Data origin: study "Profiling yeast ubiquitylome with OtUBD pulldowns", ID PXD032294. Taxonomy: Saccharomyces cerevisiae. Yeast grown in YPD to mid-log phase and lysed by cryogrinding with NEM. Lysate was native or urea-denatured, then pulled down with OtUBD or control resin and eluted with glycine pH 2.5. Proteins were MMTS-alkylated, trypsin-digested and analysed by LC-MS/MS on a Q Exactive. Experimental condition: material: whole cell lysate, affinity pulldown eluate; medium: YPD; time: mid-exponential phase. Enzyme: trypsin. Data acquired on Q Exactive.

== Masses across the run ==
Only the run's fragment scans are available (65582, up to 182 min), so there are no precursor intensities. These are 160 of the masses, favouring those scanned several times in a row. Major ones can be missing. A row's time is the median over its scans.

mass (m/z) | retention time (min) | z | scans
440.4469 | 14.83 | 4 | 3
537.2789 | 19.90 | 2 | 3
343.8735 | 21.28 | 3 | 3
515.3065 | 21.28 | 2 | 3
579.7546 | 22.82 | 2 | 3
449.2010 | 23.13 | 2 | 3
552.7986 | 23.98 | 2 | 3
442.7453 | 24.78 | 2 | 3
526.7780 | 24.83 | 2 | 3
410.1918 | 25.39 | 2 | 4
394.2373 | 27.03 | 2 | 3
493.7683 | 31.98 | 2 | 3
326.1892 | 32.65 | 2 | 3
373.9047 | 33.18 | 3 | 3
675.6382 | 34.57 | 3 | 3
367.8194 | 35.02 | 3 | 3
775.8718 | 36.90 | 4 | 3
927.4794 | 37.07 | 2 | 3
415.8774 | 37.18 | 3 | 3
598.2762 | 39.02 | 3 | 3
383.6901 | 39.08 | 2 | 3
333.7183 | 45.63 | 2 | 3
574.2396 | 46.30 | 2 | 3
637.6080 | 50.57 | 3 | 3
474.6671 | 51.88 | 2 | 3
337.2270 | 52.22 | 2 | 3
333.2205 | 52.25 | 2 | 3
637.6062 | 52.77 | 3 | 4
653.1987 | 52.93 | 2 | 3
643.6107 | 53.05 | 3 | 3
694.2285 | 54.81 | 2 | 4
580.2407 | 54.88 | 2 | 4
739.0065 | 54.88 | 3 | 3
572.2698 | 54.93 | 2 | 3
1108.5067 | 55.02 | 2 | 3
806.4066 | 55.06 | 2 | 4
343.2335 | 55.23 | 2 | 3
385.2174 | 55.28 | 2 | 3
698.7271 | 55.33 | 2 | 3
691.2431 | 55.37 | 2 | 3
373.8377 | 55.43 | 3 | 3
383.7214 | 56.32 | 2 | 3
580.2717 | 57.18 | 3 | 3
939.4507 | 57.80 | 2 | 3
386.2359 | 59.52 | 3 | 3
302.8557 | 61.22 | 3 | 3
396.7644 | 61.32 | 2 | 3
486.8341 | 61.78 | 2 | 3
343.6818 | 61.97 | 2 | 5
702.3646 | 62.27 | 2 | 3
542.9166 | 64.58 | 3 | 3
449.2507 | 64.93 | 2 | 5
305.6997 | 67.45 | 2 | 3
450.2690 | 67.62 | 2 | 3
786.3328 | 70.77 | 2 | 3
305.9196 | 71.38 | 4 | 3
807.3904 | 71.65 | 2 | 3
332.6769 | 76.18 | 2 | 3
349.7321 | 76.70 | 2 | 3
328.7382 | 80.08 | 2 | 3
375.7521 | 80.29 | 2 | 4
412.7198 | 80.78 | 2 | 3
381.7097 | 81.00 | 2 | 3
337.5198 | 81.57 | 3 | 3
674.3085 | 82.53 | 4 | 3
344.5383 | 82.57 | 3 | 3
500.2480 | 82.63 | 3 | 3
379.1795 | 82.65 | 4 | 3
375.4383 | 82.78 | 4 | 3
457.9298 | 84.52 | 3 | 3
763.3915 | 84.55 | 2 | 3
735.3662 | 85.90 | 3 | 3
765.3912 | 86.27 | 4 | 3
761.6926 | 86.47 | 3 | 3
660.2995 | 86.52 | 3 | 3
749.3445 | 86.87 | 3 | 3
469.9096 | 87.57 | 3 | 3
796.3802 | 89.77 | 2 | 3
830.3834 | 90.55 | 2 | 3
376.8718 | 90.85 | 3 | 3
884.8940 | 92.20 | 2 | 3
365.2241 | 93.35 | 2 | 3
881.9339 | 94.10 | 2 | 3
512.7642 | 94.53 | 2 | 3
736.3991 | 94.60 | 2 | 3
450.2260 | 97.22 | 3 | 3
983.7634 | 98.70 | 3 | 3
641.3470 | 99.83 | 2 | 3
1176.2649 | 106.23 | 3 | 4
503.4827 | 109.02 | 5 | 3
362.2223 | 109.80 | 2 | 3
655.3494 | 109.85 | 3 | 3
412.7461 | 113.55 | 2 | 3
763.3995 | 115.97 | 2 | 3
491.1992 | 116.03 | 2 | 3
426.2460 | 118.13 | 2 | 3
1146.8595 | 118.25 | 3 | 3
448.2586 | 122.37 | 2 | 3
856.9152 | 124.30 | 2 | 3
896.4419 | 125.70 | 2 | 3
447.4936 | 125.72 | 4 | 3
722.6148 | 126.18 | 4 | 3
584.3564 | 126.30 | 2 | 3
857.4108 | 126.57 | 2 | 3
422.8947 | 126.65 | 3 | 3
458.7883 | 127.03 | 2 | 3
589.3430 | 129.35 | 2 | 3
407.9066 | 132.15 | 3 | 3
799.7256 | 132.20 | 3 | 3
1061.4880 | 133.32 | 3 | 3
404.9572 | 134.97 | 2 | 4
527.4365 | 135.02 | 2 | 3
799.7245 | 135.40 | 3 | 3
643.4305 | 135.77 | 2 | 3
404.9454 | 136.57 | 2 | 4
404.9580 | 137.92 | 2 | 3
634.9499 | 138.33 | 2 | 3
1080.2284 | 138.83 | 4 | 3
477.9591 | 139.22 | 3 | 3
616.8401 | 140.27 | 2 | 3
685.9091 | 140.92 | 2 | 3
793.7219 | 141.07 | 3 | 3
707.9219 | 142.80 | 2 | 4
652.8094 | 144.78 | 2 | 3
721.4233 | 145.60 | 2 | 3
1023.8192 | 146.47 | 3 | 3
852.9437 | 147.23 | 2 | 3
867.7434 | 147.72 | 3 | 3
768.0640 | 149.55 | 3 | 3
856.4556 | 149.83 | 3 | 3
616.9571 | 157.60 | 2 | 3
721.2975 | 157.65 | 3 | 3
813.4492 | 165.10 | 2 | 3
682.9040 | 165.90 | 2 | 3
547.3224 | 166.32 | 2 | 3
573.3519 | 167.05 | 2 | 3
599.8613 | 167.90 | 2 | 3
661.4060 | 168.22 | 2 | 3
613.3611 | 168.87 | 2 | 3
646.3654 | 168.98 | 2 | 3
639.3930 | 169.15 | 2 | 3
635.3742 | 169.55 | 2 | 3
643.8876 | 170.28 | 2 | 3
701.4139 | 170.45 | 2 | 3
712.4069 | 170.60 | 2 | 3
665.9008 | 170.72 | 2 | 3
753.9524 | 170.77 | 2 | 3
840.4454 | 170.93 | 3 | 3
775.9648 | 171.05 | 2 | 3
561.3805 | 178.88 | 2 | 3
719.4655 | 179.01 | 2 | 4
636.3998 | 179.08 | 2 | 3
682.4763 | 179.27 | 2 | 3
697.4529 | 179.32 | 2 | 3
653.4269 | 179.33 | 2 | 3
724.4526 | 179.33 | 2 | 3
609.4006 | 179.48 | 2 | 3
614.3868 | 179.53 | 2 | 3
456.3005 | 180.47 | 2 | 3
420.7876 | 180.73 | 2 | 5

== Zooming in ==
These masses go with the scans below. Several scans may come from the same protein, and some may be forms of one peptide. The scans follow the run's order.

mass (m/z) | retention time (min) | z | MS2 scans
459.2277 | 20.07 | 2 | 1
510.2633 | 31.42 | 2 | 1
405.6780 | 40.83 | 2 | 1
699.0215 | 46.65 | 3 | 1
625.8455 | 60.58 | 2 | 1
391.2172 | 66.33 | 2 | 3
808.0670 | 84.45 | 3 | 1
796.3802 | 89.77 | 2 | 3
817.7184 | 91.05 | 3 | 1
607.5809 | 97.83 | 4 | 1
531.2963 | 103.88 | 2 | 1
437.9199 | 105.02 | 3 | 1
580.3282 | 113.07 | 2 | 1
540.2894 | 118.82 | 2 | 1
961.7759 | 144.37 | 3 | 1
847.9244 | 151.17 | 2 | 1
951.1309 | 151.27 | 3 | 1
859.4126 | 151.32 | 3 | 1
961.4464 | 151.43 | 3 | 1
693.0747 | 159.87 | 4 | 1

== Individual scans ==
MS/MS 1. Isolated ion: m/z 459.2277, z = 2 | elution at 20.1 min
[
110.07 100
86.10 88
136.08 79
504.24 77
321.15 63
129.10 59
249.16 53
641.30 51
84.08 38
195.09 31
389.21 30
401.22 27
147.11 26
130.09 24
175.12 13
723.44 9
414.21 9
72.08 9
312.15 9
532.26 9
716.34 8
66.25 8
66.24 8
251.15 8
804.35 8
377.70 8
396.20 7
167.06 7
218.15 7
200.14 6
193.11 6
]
Best match: YLHN[Deamidated]GNAK [near certain]
From: Post-transcriptional regulator MKT1 (MKT1, P40850)
Fragment matches:
[
110.07 100 "Imm-H"
86.10 88 "Imm-L/I"
136.08 79 "Imm-Y"
504.24 77 "y5"
321.15 63 "y6^2"
129.10 59 "y1-18"
249.16 53 "a2"
641.30 51 "y6"
84.08 38 "Imm-K-17"
195.09 31 "unknown"
389.21 30 "y4"
401.22 27 "unknown"
147.11 26 "y1"
130.09 24 "y1-17"
175.12 13 "unknown"
723.44 9 "unknown"
414.21 9 "b3"
72.08 9 "unknown"
312.15 9 "unknown"
532.26 9 "unknown"
716.34 8 "unknown"
66.25 8 "unknown"
66.24 8 "unknown"
251.15 8 "LH internal"
804.35 8 "unknown"
377.70 8 "y7^2"
396.20 7 "b3-18"
167.06 7 "unknown"
218.15 7 "y2"
200.14 6 "y2-18"
193.11 6 "unknown"
]

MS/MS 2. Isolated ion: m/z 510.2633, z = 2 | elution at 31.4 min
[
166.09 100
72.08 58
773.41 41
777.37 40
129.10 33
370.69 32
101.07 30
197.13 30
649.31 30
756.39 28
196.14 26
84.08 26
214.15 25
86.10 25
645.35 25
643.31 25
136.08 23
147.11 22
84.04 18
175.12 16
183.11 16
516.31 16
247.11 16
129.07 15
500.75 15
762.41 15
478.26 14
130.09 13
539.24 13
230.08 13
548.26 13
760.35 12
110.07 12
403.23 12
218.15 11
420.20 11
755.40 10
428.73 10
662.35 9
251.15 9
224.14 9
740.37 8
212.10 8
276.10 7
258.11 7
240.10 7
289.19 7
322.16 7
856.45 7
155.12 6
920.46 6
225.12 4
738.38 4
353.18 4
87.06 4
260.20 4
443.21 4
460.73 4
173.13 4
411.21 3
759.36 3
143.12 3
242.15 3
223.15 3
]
Best match: VM[Oxidation]QELNAAK [near certain]
From: Post-transcriptional regulator MKT1 (MKT1, P40850)
Fragment matches:
[
166.09 100 "unknown"
72.08 58 "Imm-V"
773.41 41 "y7"
777.37 40 "unknown"
129.10 33 "y1-18"
370.69 32 "unknown"
101.07 30 "Imm-Q"
197.13 30 "unknown"
649.31 30 "unknown"
756.39 28 "y7-17"
196.14 26 "unknown"
84.08 26 "Imm-K-17"
214.15 25 "unknown"
86.10 25 "Imm-L/I"
645.35 25 "y6"
643.31 25 "unknown"
136.08 23 "unknown"
147.11 22 "y1"
84.04 18 "Imm-E-18"
175.12 16 "unknown"
183.11 16 "b2-64"
516.31 16 "y5"
247.11 16 "b2"
129.07 15 "unknown"
500.75 15 "unknown"
762.41 15 "unknown"
478.26 14 "precursor-64^2"
130.09 13 "y1-17"
539.24 13 "unknown"
230.08 13 "unknown"
548.26 13 "unknown"
760.35 12 "unknown"
110.07 12 "unknown"
403.23 12 "y4"
218.15 11 "y2"
420.20 11 "unknown"
755.40 10 "y7-18"
428.73 10 "y8-64^2"
662.35 9 "unknown"
251.15 9 "unknown"
224.14 9 "unknown"
740.37 8 "unknown"
212.10 8 "unknown"
276.10 7 "unknown"
258.11 7 "unknown"
240.10 7 "unknown"
289.19 7 "y3"
322.16 7 "unknown"
856.45 7 "y8-64"
155.12 6 "unknown"
920.46 6 "y8"
225.12 4 "unknown"
738.38 4 "b7-64"
353.18 4 "unknown"
87.06 4 "Imm-N"
260.20 4 "unknown"
443.21 4 "unknown"
460.73 4 "y8^2"
173.13 4 "unknown"
411.21 3 "unknown"
759.36 3 "unknown"
143.12 3 "unknown"
242.15 3 "unknown"
223.15 3 "unknown"
]

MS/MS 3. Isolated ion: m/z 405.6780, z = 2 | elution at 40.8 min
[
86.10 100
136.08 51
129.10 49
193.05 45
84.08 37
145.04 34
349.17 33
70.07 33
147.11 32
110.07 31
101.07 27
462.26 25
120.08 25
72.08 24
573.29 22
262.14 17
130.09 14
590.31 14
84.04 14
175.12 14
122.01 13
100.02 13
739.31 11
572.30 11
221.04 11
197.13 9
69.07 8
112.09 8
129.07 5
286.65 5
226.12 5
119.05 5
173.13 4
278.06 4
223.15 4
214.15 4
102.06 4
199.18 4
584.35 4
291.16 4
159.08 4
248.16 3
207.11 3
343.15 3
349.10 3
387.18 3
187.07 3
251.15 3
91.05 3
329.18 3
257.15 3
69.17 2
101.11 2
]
Best match: AC[Methylthio]QISDK [near certain]
From: Uncharacterized peptidase YFR006W (YFR006W, P43590)
Fragment matches:
[
86.10 100 "Imm-L/I"
136.08 51 "unknown"
129.10 49 "y1-18"
193.05 45 "a2"
84.08 37 "Imm-K-17"
145.04 34 "unknown"
349.17 33 "y3"
70.07 33 "unknown"
147.11 32 "y1"
110.07 31 "unknown"
101.07 27 "Imm-Q"
462.26 25 "y4"
120.08 25 "unknown"
72.08 24 "unknown"
573.29 22 "y5-17"
262.14 17 "y2"
130.09 14 "y1-17"
590.31 14 "y5"
84.04 14 "Imm-Q-17"
175.12 14 "unknown"
122.01 13 "unknown"
100.02 13 "unknown"
739.31 11 "y6"
572.30 11 "y5-18"
221.04 11 "b2"
197.13 9 "unknown"
69.07 8 "unknown"
112.09 8 "unknown"
129.07 5 "unknown"
286.65 5 "y5-18^2"
226.12 5 "unknown"
119.05 5 "unknown"
173.13 4 "unknown"
278.06 4 "C[Methylthio]Q internal"
223.15 4 "unknown"
214.15 4 "unknown"
102.06 4 "unknown"
199.18 4 "unknown"
584.35 4 "unknown"
291.16 4 "unknown"
159.08 4 "unknown"
248.16 3 "unknown"
207.11 3 "unknown"
343.15 3 "unknown"
349.10 3 "b3"
387.18 3 "unknown"
187.07 3 "unknown"
251.15 3 "unknown"
91.05 3 "unknown"
329.18 3 "QIS internal"
257.15 3 "unknown"
69.17 2 "unknown"
101.11 2 "Imm-K"
]

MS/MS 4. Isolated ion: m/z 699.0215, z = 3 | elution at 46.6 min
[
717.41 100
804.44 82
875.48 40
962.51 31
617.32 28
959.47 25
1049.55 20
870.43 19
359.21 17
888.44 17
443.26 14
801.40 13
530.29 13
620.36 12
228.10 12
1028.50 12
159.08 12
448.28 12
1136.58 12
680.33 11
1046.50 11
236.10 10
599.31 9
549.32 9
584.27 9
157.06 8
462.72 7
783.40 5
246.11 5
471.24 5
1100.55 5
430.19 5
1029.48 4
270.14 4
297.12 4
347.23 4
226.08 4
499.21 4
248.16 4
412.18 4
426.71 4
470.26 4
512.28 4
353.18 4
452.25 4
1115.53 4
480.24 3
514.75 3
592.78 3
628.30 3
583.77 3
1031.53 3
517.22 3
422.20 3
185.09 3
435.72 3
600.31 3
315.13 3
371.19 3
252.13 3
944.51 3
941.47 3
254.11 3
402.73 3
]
Best match: KSNLSSPSSASSSASPATTVTK [near certain]
From: Post-transcriptional regulator MKT1 (MKT1, P40850)
Fragment matches:
[
717.41 100 "y7"
804.44 82 "y8"
875.48 40 "y9"
962.51 31 "y10"
617.32 28 "b6"
959.47 25 "b10"
1049.55 20 "y11"
870.43 19 "b9-18"
359.21 17 "y7^2"
888.44 17 "b9"
443.26 14 "b4"
801.40 13 "b8"
530.29 13 "b5"
620.36 12 "y6"
228.10 12 "SSA-18 internal"
1028.50 12 "b11-18"
159.08 12 "SA internal"
448.28 12 "y4"
1136.58 12 "y12"
680.33 11 "unknown"
1046.50 11 "b11"
236.10 10 "unknown"
599.31 9 "b6-18"
549.32 9 "y5"
584.27 9 "unknown"
157.06 8 "unknown"
462.72 7 "unknown"
783.40 5 "unknown"
246.11 5 "SSA internal"
471.24 5 "b10-18^2"
1100.55 5 "unknown"
430.19 5 "PSSAS internal"
1029.48 4 "b11-17"
270.14 4 "PAT internal"
297.12 4 "unknown"
347.23 4 "y3"
226.08 4 "unknown"
499.21 4 "unknown"
248.16 4 "y2"
412.18 4 "unknown"
426.71 4 "unknown"
470.26 4 "PATTV internal"
512.28 4 "b5-18"
353.18 4 "unknown"
452.25 4 "unknown"
1115.53 4 "b12-18"
480.24 3 "b10^2"
514.75 3 "b11-18^2"
592.78 3 "unknown"
628.30 3 "unknown"
583.77 3 "unknown"
1031.53 3 "y11-18"
517.22 3 "PSSASS internal"
422.20 3 "unknown"
185.09 3 "SP internal"
435.72 3 "b9-18^2"
600.31 3 "unknown"
315.13 3 "unknown"
371.19 3 "PATT internal"
252.13 3 "PAT-18 internal"
944.51 3 "y10-18"
941.47 3 "b10-18"
254.11 3 "unknown"
402.73 3 "y8^2"
]

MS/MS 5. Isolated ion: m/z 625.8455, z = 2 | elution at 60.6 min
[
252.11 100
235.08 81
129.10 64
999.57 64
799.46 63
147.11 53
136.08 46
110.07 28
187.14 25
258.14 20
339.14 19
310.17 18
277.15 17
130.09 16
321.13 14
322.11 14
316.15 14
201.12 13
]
Best match: NHSLPTNLQVK [very likely]
From: Transcriptional activator HAP4 (HAP4, P14064)
Fragment matches:
[
252.11 100 "b2"
235.08 81 "b2-17"
129.10 64 "y1-18"
999.57 64 "y9"
799.46 63 "y7"
147.11 53 "y1"
136.08 46 "unknown"
110.07 28 "Imm-H"
187.14 25 "unknown"
258.14 20 "unknown"
339.14 19 "b3"
310.17 18 "unknown"
277.15 17 "unknown"
130.09 16 "y1-17"
321.13 14 "b3-18"
322.11 14 "b3-17"
316.15 14 "unknown"
201.12 13 "SL internal"
]

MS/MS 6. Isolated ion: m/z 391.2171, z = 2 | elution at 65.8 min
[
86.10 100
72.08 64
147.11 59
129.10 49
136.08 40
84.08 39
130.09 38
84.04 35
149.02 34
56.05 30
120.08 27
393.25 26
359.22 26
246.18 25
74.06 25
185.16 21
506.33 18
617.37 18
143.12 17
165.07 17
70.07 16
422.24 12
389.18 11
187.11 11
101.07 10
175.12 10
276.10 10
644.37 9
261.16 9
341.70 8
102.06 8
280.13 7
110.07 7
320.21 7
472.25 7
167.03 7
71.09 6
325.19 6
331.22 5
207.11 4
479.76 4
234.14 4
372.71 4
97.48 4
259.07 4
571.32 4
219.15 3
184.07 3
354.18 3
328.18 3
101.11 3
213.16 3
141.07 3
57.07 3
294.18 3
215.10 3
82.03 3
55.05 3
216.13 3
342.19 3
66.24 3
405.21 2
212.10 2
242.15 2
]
Best match: not identified

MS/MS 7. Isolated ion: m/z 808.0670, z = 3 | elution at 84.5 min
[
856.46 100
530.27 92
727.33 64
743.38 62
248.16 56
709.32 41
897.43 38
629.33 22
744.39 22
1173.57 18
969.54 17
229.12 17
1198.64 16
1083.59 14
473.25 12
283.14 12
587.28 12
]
Best match: SSSHNTLPANNTNNILNVGPNSR with an M+1 precursor [likely]
From: Transcriptional activator HAP4 (HAP4, P14064), if the peptide is right
Fragment matches:
[
856.46 100 "y8"
530.27 92 "y5"
727.33 64 "b7"
743.38 62 "y7"
248.16 56 "unknown"
709.32 41 "b7-18"
897.43 38 "unknown"
629.33 22 "y6"
744.39 22 "unknown"
1173.57 18 "unknown"
969.54 17 "y9"
229.12 17 "unknown"
1198.64 16 "unknown"
1083.59 14 "y10"
473.25 12 "y4"
283.14 12 "PAN internal"
587.28 12 "unknown"
]

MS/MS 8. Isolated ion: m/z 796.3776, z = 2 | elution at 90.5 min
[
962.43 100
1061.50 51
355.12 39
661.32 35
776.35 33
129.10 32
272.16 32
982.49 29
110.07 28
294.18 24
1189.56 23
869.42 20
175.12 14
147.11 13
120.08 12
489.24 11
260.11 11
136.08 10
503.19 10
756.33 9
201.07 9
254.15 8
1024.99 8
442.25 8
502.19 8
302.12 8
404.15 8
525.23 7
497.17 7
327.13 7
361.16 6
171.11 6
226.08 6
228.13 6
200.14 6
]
Best match: VATMQVWDTAGQER [near certain]
From: Ypt/Rab-type GTPase YPT7 (YPT7, P32939)
Fragment matches:
[
962.43 100 "y8"
1061.50 51 "y9"
355.12 39 "unknown"
661.32 35 "y6"
776.35 33 "y7"
129.10 32 "unknown"
272.16 32 "b3"
982.49 29 "unknown"
110.07 28 "unknown"
294.18 24 "unknown"
1189.56 23 "y10"
869.42 20 "unknown"
175.12 14 "y1"
147.11 13 "unknown"
120.08 12 "unknown"
489.24 11 "y4"
260.11 11 "MQ internal"
136.08 10 "unknown"
503.19 10 "unknown"
756.33 9 "unknown"
201.07 9 "unknown"
254.15 8 "b3-18"
1024.99 8 "unknown"
442.25 8 "unknown"
502.19 8 "unknown"
302.12 8 "unknown"
404.15 8 "unknown"
525.23 7 "unknown"
497.17 7 "unknown"
327.13 7 "unknown"
361.16 6 "unknown"
171.11 6 "b2"
226.08 6 "unknown"
228.13 6 "QV internal"
200.14 6 "QV-28 internal"
]

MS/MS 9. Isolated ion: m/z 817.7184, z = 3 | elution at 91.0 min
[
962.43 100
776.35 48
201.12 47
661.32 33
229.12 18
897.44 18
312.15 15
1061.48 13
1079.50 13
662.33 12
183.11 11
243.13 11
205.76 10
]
Relative to scan 8, the neutral mass is about 859.39 Da heavier. Recurring here: that scan's y6, y7, y8 and y9.
Best match: EVTVDGDKVATM[Oxidation]QVWDTAGQER [toss-up]
From: Ypt/Rab-type GTPase YPT7 (YPT7, P32939), if the peptide is right
Fragment matches:
[
962.43 100 "y8"
776.35 48 "y7"
201.12 47 "a2"
661.32 33 "y6"
229.12 18 "b2"
897.44 18 "unknown"
312.15 15 "b3-18"
1061.48 13 "y9"
1079.50 13 "unknown"
662.33 12 "unknown"
183.11 11 "unknown"
243.13 11 "unknown"
205.76 10 "unknown"
]

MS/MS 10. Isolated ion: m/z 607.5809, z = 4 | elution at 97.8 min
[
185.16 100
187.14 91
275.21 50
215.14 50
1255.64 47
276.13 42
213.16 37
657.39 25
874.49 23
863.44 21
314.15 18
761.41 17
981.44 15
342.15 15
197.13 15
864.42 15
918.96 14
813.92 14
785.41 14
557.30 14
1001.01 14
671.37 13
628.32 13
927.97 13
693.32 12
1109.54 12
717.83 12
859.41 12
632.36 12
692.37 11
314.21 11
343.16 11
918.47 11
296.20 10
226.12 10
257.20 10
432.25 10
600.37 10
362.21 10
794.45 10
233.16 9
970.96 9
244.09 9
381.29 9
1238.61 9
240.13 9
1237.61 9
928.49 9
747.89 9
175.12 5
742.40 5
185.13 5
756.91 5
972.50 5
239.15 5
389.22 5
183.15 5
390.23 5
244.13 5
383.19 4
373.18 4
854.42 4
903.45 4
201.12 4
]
Best match: VLTLFQVDQKPSNYHGPIDKK [near certain]
From: Post-transcriptional regulator MKT1 (MKT1, P40850)
Fragment matches:
[
185.16 100 "a2"
187.14 91 "LT-28 internal"
275.21 50 "y2"
215.14 50 "LT internal"
1255.64 47 "y11"
276.13 42 "FQ internal"
213.16 37 "b2"
657.39 25 "y6"
874.49 23 "unknown"
863.44 21 "y15^2"
314.15 18 "unknown"
761.41 17 "unknown"
981.44 15 "unknown"
342.15 15 "unknown"
197.13 15 "LT-18 internal"
864.42 15 "unknown"
918.96 14 "y16-17^2"
813.92 14 "y14^2"
785.41 14 "unknown"
557.30 14 "unknown"
1001.01 14 "y17^2"
671.37 13 "unknown"
628.32 13 "y11^2"
927.97 13 "unknown"
693.32 12 "unknown"
1109.54 12 "unknown"
717.83 12 "unknown"
859.41 12 "unknown"
632.36 12 "unknown"
692.37 11 "y12^2"
314.21 11 "b3"
343.16 11 "QVD internal"
918.47 11 "y16-18^2"
296.20 10 "b3-18"
226.12 10 "unknown"
257.20 10 "y2-18"
432.25 10 "unknown"
600.37 10 "y5"
362.21 10 "TLF internal"
794.45 10 "y7"
233.16 9 "unknown"
970.96 9 "unknown"
244.09 9 "DQ internal"
381.29 9 "unknown"
1238.61 9 "y11-17"
240.13 9 "unknown"
1237.61 9 "unknown"
928.49 9 "unknown"
747.89 9 "y13-17^2"
175.12 5 "unknown"
742.40 5 "unknown"
185.13 5 "unknown"
756.91 5 "unknown"
972.50 5 "unknown"
239.15 5 "unknown"
389.22 5 "y7-17^2"
183.15 5 "unknown"
390.23 5 "y3"
244.13 5 "DK internal"
383.19 4 "GPID internal"
373.18 4 "unknown"
854.42 4 "unknown"
903.45 4 "unknown"
201.12 4 "unknown"
]

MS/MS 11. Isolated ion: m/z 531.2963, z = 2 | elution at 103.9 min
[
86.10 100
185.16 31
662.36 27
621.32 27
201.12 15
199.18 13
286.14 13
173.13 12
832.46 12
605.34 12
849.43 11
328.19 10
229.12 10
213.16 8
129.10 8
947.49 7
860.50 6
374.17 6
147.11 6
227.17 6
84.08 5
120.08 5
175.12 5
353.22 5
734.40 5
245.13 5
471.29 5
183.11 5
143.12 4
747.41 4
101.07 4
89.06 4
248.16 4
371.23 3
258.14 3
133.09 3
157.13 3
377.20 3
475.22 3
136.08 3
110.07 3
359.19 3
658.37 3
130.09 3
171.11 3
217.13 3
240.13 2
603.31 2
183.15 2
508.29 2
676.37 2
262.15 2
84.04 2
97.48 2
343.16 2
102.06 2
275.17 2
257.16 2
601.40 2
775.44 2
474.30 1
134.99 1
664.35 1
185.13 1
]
Best match: IVDIPFETK [near certain]
From: K(+)/H(+) antiporter 1 (KHA1, P40309)
Fragment matches:
[
86.10 100 "Imm-L/I"
185.16 31 "a2"
662.36 27 "unknown"
621.32 27 "y5"
201.12 15 "DI-28 internal"
199.18 13 "unknown"
286.14 13 "unknown"
173.13 12 "unknown"
832.46 12 "unknown"
605.34 12 "unknown"
849.43 11 "y7"
328.19 10 "b3"
229.12 10 "DI internal"
213.16 8 "b2"
129.10 8 "y1-18"
947.49 7 "unknown"
860.50 6 "unknown"
374.17 6 "PFE internal"
147.11 6 "y1"
227.17 6 "unknown"
84.08 5 "Imm-K-17"
120.08 5 "Imm-F"
175.12 5 "unknown"
353.22 5 "unknown"
734.40 5 "y6"
245.13 5 "PF internal"
471.29 5 "unknown"
183.11 5 "unknown"
143.12 4 "unknown"
747.41 4 "unknown"
101.07 4 "unknown"
89.06 4 "unknown"
248.16 4 "y2"
371.23 3 "unknown"
258.14 3 "unknown"
133.09 3 "unknown"
157.13 3 "unknown"
377.20 3 "y3"
475.22 3 "PFET internal"
136.08 3 "unknown"
110.07 3 "unknown"
359.19 3 "y3-18"
658.37 3 "unknown"
130.09 3 "y1-17"
171.11 3 "unknown"
217.13 3 "PF-28 internal"
240.13 2 "unknown"
603.31 2 "y5-18"
183.15 2 "unknown"
508.29 2 "unknown"
676.37 2 "unknown"
262.15 2 "unknown"
84.04 2 "Imm-E-18"
97.48 2 "unknown"
343.16 2 "unknown"
102.06 2 "Imm-E"
275.17 2 "unknown"
257.16 2 "unknown"
601.40 2 "unknown"
775.44 2 "unknown"
474.30 1 "unknown"
134.99 1 "unknown"
664.35 1 "unknown"
185.13 1 "unknown"
]

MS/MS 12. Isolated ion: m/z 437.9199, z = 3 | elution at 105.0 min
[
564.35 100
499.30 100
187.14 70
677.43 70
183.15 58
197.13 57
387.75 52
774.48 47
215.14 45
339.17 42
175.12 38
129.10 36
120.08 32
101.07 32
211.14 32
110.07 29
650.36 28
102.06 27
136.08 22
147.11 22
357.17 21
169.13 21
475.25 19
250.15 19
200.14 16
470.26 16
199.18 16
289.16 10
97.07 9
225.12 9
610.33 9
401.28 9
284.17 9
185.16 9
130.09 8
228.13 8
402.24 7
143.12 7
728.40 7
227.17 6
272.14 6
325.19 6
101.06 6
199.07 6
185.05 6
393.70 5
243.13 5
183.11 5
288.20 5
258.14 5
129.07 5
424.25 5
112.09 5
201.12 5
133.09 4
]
Best match: EINLLTQPINR with an M+1 precursor [near certain]
From: Post-transcriptional regulator MKT1 (MKT1, P40850)
Fragment matches:
[
564.35 100 "unknown"
499.30 100 "y4"
187.14 70 "unknown"
677.43 70 "unknown"
183.15 58 "unknown"
197.13 57 "unknown"
387.75 52 "unknown"
774.48 47 "unknown"
215.14 45 "a2"
339.17 42 "b3-18"
175.12 38 "y1"
129.10 36 "unknown"
120.08 32 "unknown"
101.07 32 "Imm-Q"
211.14 32 "unknown"
110.07 29 "unknown"
650.36 28 "unknown"
102.06 27 "a1"
136.08 22 "unknown"
147.11 22 "unknown"
357.17 21 "b3"
169.13 21 "unknown"
475.25 19 "unknown"
250.15 19 "y4^2"
200.14 16 "unknown"
470.26 16 "b4"
199.18 16 "unknown"
289.16 10 "y2"
97.07 9 "unknown"
225.12 9 "b2-18"
610.33 9 "y5-17"
401.28 9 "unknown"
284.17 9 "unknown"
185.16 9 "unknown"
130.09 8 "unknown"
228.13 8 "unknown"
402.24 7 "y3"
143.12 7 "unknown"
728.40 7 "y6"
227.17 6 "unknown"
272.14 6 "y2-17"
325.19 6 "PIN internal"
101.06 6 "unknown"
199.07 6 "unknown"
185.05 6 "unknown"
393.70 5 "unknown"
243.13 5 "b2"
183.11 5 "unknown"
288.20 5 "unknown"
258.14 5 "unknown"
129.07 5 "unknown"
424.25 5 "unknown"
112.09 5 "Imm-R-17"
201.12 5 "unknown"
133.09 4 "unknown"
]

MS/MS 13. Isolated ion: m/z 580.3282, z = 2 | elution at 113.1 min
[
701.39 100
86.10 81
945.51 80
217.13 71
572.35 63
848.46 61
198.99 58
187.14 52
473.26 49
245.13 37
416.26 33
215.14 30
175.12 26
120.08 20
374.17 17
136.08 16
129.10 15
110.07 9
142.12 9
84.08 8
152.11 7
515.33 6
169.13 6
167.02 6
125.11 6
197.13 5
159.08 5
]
Best match: LTPFEGVGALR [near certain]
From: K(+)/H(+) antiporter 1 (KHA1, P40309)
Fragment matches:
[
701.39 100 "y7"
86.10 81 "Imm-L/I"
945.51 80 "y9"
217.13 71 "PF-28 internal"
572.35 63 "y6"
848.46 61 "y8"
198.99 58 "unknown"
187.14 52 "a2"
473.26 49 "y9^2"
245.13 37 "PF internal"
416.26 33 "y4"
215.14 30 "b2"
175.12 26 "y1"
120.08 20 "Imm-F"
374.17 17 "PFE internal"
136.08 16 "unknown"
129.10 15 "unknown"
110.07 9 "unknown"
142.12 9 "unknown"
84.08 8 "unknown"
152.11 7 "unknown"
515.33 6 "y5"
169.13 6 "unknown"
167.02 6 "unknown"
125.11 6 "unknown"
197.13 5 "b2-18"
159.08 5 "unknown"
]

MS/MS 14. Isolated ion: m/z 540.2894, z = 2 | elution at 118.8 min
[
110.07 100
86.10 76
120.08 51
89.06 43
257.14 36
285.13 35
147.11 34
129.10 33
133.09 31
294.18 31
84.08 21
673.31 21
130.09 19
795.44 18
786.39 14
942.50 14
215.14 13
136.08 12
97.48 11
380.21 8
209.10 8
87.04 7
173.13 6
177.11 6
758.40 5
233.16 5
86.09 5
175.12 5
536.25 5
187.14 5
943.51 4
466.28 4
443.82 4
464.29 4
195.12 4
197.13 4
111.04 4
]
Best match: HFLSMGIFK [near certain]
From: Uncharacterized peptidase YFR006W (YFR006W, P43590)
Fragment matches:
[
110.07 100 "Imm-H"
86.10 76 "Imm-L/I"
120.08 51 "Imm-F"
89.06 43 "unknown"
257.14 36 "a2"
285.13 35 "b2"
147.11 34 "y1"
129.10 33 "y1-18"
133.09 31 "unknown"
294.18 31 "y2"
84.08 21 "Imm-K-17"
673.31 21 "b6"
130.09 19 "y1-17"
795.44 18 "y7"
786.39 14 "b7"
942.50 14 "y8"
215.14 13 "unknown"
136.08 12 "unknown"
97.48 11 "unknown"
380.21 8 "b3-18"
209.10 8 "unknown"
87.04 7 "unknown"
173.13 6 "unknown"
177.11 6 "unknown"
758.40 5 "a7"
233.16 5 "unknown"
86.09 5 "unknown"
175.12 5 "unknown"
536.25 5 "unknown"
187.14 5 "unknown"
943.51 4 "unknown"
466.28 4 "unknown"
443.82 4 "unknown"
464.29 4 "y4"
195.12 4 "unknown"
197.13 4 "unknown"
111.04 4 "unknown"
]

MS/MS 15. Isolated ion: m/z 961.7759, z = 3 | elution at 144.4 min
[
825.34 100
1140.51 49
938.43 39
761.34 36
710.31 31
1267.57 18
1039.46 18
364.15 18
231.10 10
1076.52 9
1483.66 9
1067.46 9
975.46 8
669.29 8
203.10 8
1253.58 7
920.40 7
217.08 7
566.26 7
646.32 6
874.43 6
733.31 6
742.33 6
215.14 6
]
Best match: TETSDEKEFSISEFITTIN[Deamidated]GSSNM[Oxidation]AK [very likely]
From: Post-transcriptional regulator MKT1 (MKT1, P40850)
Fragment matches:
[
825.34 100 "y8"
1140.51 49 "y11"
938.43 39 "y9"
761.34 36 "y8-64"
710.31 31 "y7"
1267.57 18 "b11"
1039.46 18 "y10"
364.15 18 "EFS internal"
231.10 10 "b2"
1076.52 9 "y11-64"
1483.66 9 "b13"
1067.46 9 "b9"
975.46 8 "unknown"
669.29 8 "b12-17^2"
203.10 8 "a2"
1253.58 7 "unknown"
920.40 7 "b8"
217.08 7 "SE internal"
566.26 7 "y5"
646.32 6 "y7-64"
874.43 6 "y9-64"
733.31 6 "b13-18^2"
742.33 6 "b13^2"
215.14 6 "IT internal"
]

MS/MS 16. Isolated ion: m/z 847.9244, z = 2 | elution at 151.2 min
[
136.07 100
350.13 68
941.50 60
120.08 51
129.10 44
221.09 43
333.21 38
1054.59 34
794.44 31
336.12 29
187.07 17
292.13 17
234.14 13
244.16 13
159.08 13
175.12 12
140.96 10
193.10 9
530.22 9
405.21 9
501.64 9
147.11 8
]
Best match: YGEYQIFFSNIVSK [near certain]
From: Vacuolar protein sorting-associated protein 45 (VPS45, P38932)
Fragment matches:
[
136.07 100 "Imm-Y"
350.13 68 "b3"
941.50 60 "y8"
120.08 51 "Imm-F"
129.10 44 "y1-18"
221.09 43 "b2"
333.21 38 "y3"
1054.59 34 "y9"
794.44 31 "y7"
336.12 29 "unknown"
187.07 17 "GE internal"
292.13 17 "YQ internal"
234.14 13 "y2"
244.16 13 "unknown"
159.08 13 "GE-28 internal"
175.12 12 "unknown"
140.96 10 "unknown"
193.10 9 "a2"
530.22 9 "unknown"
405.21 9 "YQI internal"
501.64 9 "unknown"
147.11 8 "y1"
]

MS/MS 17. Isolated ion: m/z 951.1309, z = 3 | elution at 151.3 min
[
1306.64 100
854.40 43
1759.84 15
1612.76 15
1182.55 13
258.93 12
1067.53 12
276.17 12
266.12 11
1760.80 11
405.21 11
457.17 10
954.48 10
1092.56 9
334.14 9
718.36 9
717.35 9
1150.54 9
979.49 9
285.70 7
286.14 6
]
Best match: FKELQDFAIFTTDLDNVHDENIAR [very likely]
From: Uncharacterized peptidase YFR006W (YFR006W, P43590)
Fragment matches:
[
1306.64 100 "unknown"
854.40 43 "y7"
1759.84 15 "y15"
1612.76 15 "y14"
1182.55 13 "y10"
258.93 12 "unknown"
1067.53 12 "y9"
276.17 12 "b2"
266.12 11 "unknown"
1760.80 11 "unknown"
405.21 11 "b3"
457.17 10 "unknown"
954.48 10 "unknown"
1092.56 9 "b9"
334.14 9 "unknown"
718.36 9 "unknown"
717.35 9 "y6"
1150.54 9 "unknown"
979.49 9 "b8"
285.70 7 "unknown"
286.14 6 "unknown"
]

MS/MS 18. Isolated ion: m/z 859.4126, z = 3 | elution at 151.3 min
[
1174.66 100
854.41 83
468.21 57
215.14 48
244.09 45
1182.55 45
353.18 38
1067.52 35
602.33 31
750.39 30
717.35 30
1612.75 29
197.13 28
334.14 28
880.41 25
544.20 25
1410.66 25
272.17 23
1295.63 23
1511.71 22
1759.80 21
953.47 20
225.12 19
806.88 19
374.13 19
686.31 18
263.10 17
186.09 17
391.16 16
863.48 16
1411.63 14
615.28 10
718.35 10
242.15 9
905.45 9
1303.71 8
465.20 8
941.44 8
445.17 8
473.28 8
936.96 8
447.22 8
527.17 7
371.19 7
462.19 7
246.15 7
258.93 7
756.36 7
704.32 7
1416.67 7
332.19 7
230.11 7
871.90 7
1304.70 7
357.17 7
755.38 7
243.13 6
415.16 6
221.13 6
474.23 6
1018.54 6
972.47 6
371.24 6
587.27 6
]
Relative to scan 17, the neutral mass is about 275.15 Da lighter. Shared peaks include scan 17's y6, y7, y9, y10, y14 and y15. Shifted by that mass: that scan's b8 to 704.32 (b6 here).
Best match: ELQDFAIFTTDLDNVHDENIAR [near certain]
From: Uncharacterized peptidase YFR006W (YFR006W, P43590)
Fragment matches:
[
1174.66 100 "unknown"
854.41 83 "y7"
468.21 57 "b4-18"
215.14 48 "a2"
244.09 45 "QD internal"
1182.55 45 "y10"
353.18 38 "b3-18"
1067.52 35 "y9"
602.33 31 "y5"
750.39 30 "unknown"
717.35 30 "y6"
1612.75 29 "y14"
197.13 28 "unknown"
334.14 28 "DFA internal"
880.41 25 "y15^2"
544.20 25 "unknown"
1410.66 25 "y12"
272.17 23 "unknown"
1295.63 23 "y11"
1511.71 22 "y13"
1759.80 21 "y15"
953.47 20 "y8"
225.12 19 "b2-18"
806.88 19 "y14^2"
374.13 19 "unknown"
686.31 18 "b6-18"
263.10 17 "DF internal"
186.09 17 "unknown"
391.16 16 "QDF internal"
863.48 16 "unknown"
1411.63 14 "unknown"
615.28 10 "b5-18"
718.35 10 "unknown"
242.15 9 "LQ internal"
905.45 9 "unknown"
1303.71 8 "unknown"
465.20 8 "FTTD internal"
941.44 8 "unknown"
445.17 8 "unknown"
473.28 8 "y4"
936.96 8 "y16^2"
447.22 8 "DFAI internal"
527.17 7 "unknown"
371.19 7 "b3"
462.19 7 "QDFA internal"
246.15 7 "y2"
258.93 7 "unknown"
756.36 7 "y13^2"
704.32 7 "b6"
1416.67 7 "unknown"
332.19 7 "FAI internal"
230.11 7 "unknown"
871.90 7 "y15-17^2"
1304.70 7 "unknown"
357.17 7 "LQD internal"
755.38 7 "unknown"
243.13 6 "b2"
415.16 6 "unknown"
221.13 6 "unknown"
474.23 6 "unknown"
1018.54 6 "unknown"
972.47 6 "y17^2"
371.24 6 "unknown"
587.27 6 "unknown"
]

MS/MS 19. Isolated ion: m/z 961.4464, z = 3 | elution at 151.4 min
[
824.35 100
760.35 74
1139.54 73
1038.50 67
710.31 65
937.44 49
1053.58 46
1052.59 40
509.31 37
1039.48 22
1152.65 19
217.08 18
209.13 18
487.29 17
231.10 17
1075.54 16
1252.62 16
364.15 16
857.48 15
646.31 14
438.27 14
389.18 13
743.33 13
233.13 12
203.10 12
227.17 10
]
Against scan 15, this peptide measures about 0.99 Da lighter. Shared peaks include scan 15's b2 and y7. Moved by the same mass: that scan's y8 to 824.35, y9 to 937.44, y10 to 1038.50, y11 to 1139.54.
Best match: TETSDEKEFSISEFITTINGSSNM[Oxidation]AK [very likely]
From: Post-transcriptional regulator MKT1 (MKT1, P40850)
Fragment matches:
[
824.35 100 "y8"
760.35 74 "unknown"
1139.54 73 "y11"
1038.50 67 "y10"
710.31 65 "y7"
937.44 49 "y9"
1053.58 46 "unknown"
1052.59 40 "unknown"
509.31 37 "unknown"
1039.48 22 "unknown"
1152.65 19 "unknown"
217.08 18 "SE internal"
209.13 18 "unknown"
487.29 17 "unknown"
231.10 17 "b2"
1075.54 16 "y11-64"
1252.62 16 "y12"
364.15 16 "EFS internal"
857.48 15 "unknown"
646.31 14 "y7-64"
438.27 14 "unknown"
389.18 13 "unknown"
743.33 13 "unknown"
233.13 12 "unknown"
203.10 12 "a2"
227.17 10 "unknown"
]

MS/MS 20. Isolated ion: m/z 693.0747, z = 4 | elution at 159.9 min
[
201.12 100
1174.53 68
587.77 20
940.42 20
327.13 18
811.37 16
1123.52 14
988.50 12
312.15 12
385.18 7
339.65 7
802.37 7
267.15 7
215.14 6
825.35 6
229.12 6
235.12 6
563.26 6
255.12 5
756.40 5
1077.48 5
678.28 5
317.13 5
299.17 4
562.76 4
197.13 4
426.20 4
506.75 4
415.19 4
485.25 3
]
Best match: DIPNDVHDFIGQMLPHEYYFYR [very likely]
From: Post-transcriptional regulator MKT1 (MKT1, P40850)
Fragment matches:
[
201.12 100 "a2"
1174.53 68 "y8"
587.77 20 "y8^2"
940.42 20 "y6"
327.13 18 "PND internal"
811.37 16 "y5"
1123.52 14 "unknown"
988.50 12 "unknown"
312.15 12 "unknown"
385.18 7 "unknown"
339.65 7 "unknown"
802.37 7 "y12^2"
267.15 7 "unknown"
215.14 6 "unknown"
825.35 6 "unknown"
229.12 6 "b2"
235.12 6 "PH internal"
563.26 6 "PNDVH internal"
255.12 5 "unknown"
756.40 5 "unknown"
1077.48 5 "y7"
678.28 5 "PNDVHD internal"
317.13 5 "GQM internal"
299.17 4 "IGQ internal"
562.76 4 "unknown"
197.13 4 "unknown"
426.20 4 "PNDV internal"
506.75 4 "unknown"
415.19 4 "unknown"
485.25 3 "y3"
]

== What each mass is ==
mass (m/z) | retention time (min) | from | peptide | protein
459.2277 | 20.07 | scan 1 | YLHN[Deamidated]GNAK | MKT1
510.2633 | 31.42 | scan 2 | VM[Oxidation]QELNAAK | MKT1
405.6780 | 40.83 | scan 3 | AC[Methylthio]QISDK | YFR006W
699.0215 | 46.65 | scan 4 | KSNLSSPSSASSSASPATTVTK | MKT1
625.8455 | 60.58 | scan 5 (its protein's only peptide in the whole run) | NHSLPTNLQVK | HAP4 (rests on one peptide)
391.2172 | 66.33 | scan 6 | no label | -
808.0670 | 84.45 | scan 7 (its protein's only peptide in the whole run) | SSSHNTLPANNTNNILNVGPNSR with an M+1 precursor (uncertain) | HAP4, if the peptide is right (rests on one peptide)
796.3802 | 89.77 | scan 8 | VATMQVWDTAGQER | YPT7
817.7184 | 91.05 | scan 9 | EVTVDGDKVATM[Oxidation]QVWDTAGQER (uncertain) | YPT7, if the peptide is right
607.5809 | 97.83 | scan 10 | VLTLFQVDQKPSNYHGPIDKK | MKT1
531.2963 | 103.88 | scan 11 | IVDIPFETK | KHA1
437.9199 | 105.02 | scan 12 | EINLLTQPINR with an M+1 precursor | MKT1
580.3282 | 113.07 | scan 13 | LTPFEGVGALR | KHA1
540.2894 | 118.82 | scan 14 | HFLSMGIFK | YFR006W
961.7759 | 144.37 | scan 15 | TETSDEKEFSISEFITTIN[Deamidated]GSSNM[Oxidation]AK | MKT1
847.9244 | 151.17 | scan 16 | YGEYQIFFSNIVSK | VPS45
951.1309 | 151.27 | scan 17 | FKELQDFAIFTTDLDNVHDENIAR | YFR006W
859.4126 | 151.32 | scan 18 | ELQDFAIFTTDLDNVHDENIAR | YFR006W
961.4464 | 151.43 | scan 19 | TETSDEKEFSISEFITTINGSSNM[Oxidation]AK | MKT1
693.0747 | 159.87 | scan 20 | DIPNDVHDFIGQMLPHEYYFYR | MKT1

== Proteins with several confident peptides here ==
- Scans 1, 2, 4, 10, 12, 15, 19 and 20: 7 peptides of Post-transcriptional regulator MKT1 (MKT1, P40850). These scans cover residues 357-378, 399-420, 467-477, 517-542, 663-683, 755-762 and 799-807 of its 830 residues.
- Scans 3, 14, 17 and 18: 4 peptides of Uncharacterized peptidase YFR006W (YFR006W, P43590). These scans cover residues 189-212, 243-249 and 380-388 of its 535 residues.
- Scans 11 and 13: 2 peptides of K(+)/H(+) antiporter 1 (KHA1, P40309). These scans cover residues 563-573 and 792-800 of its 873 residues.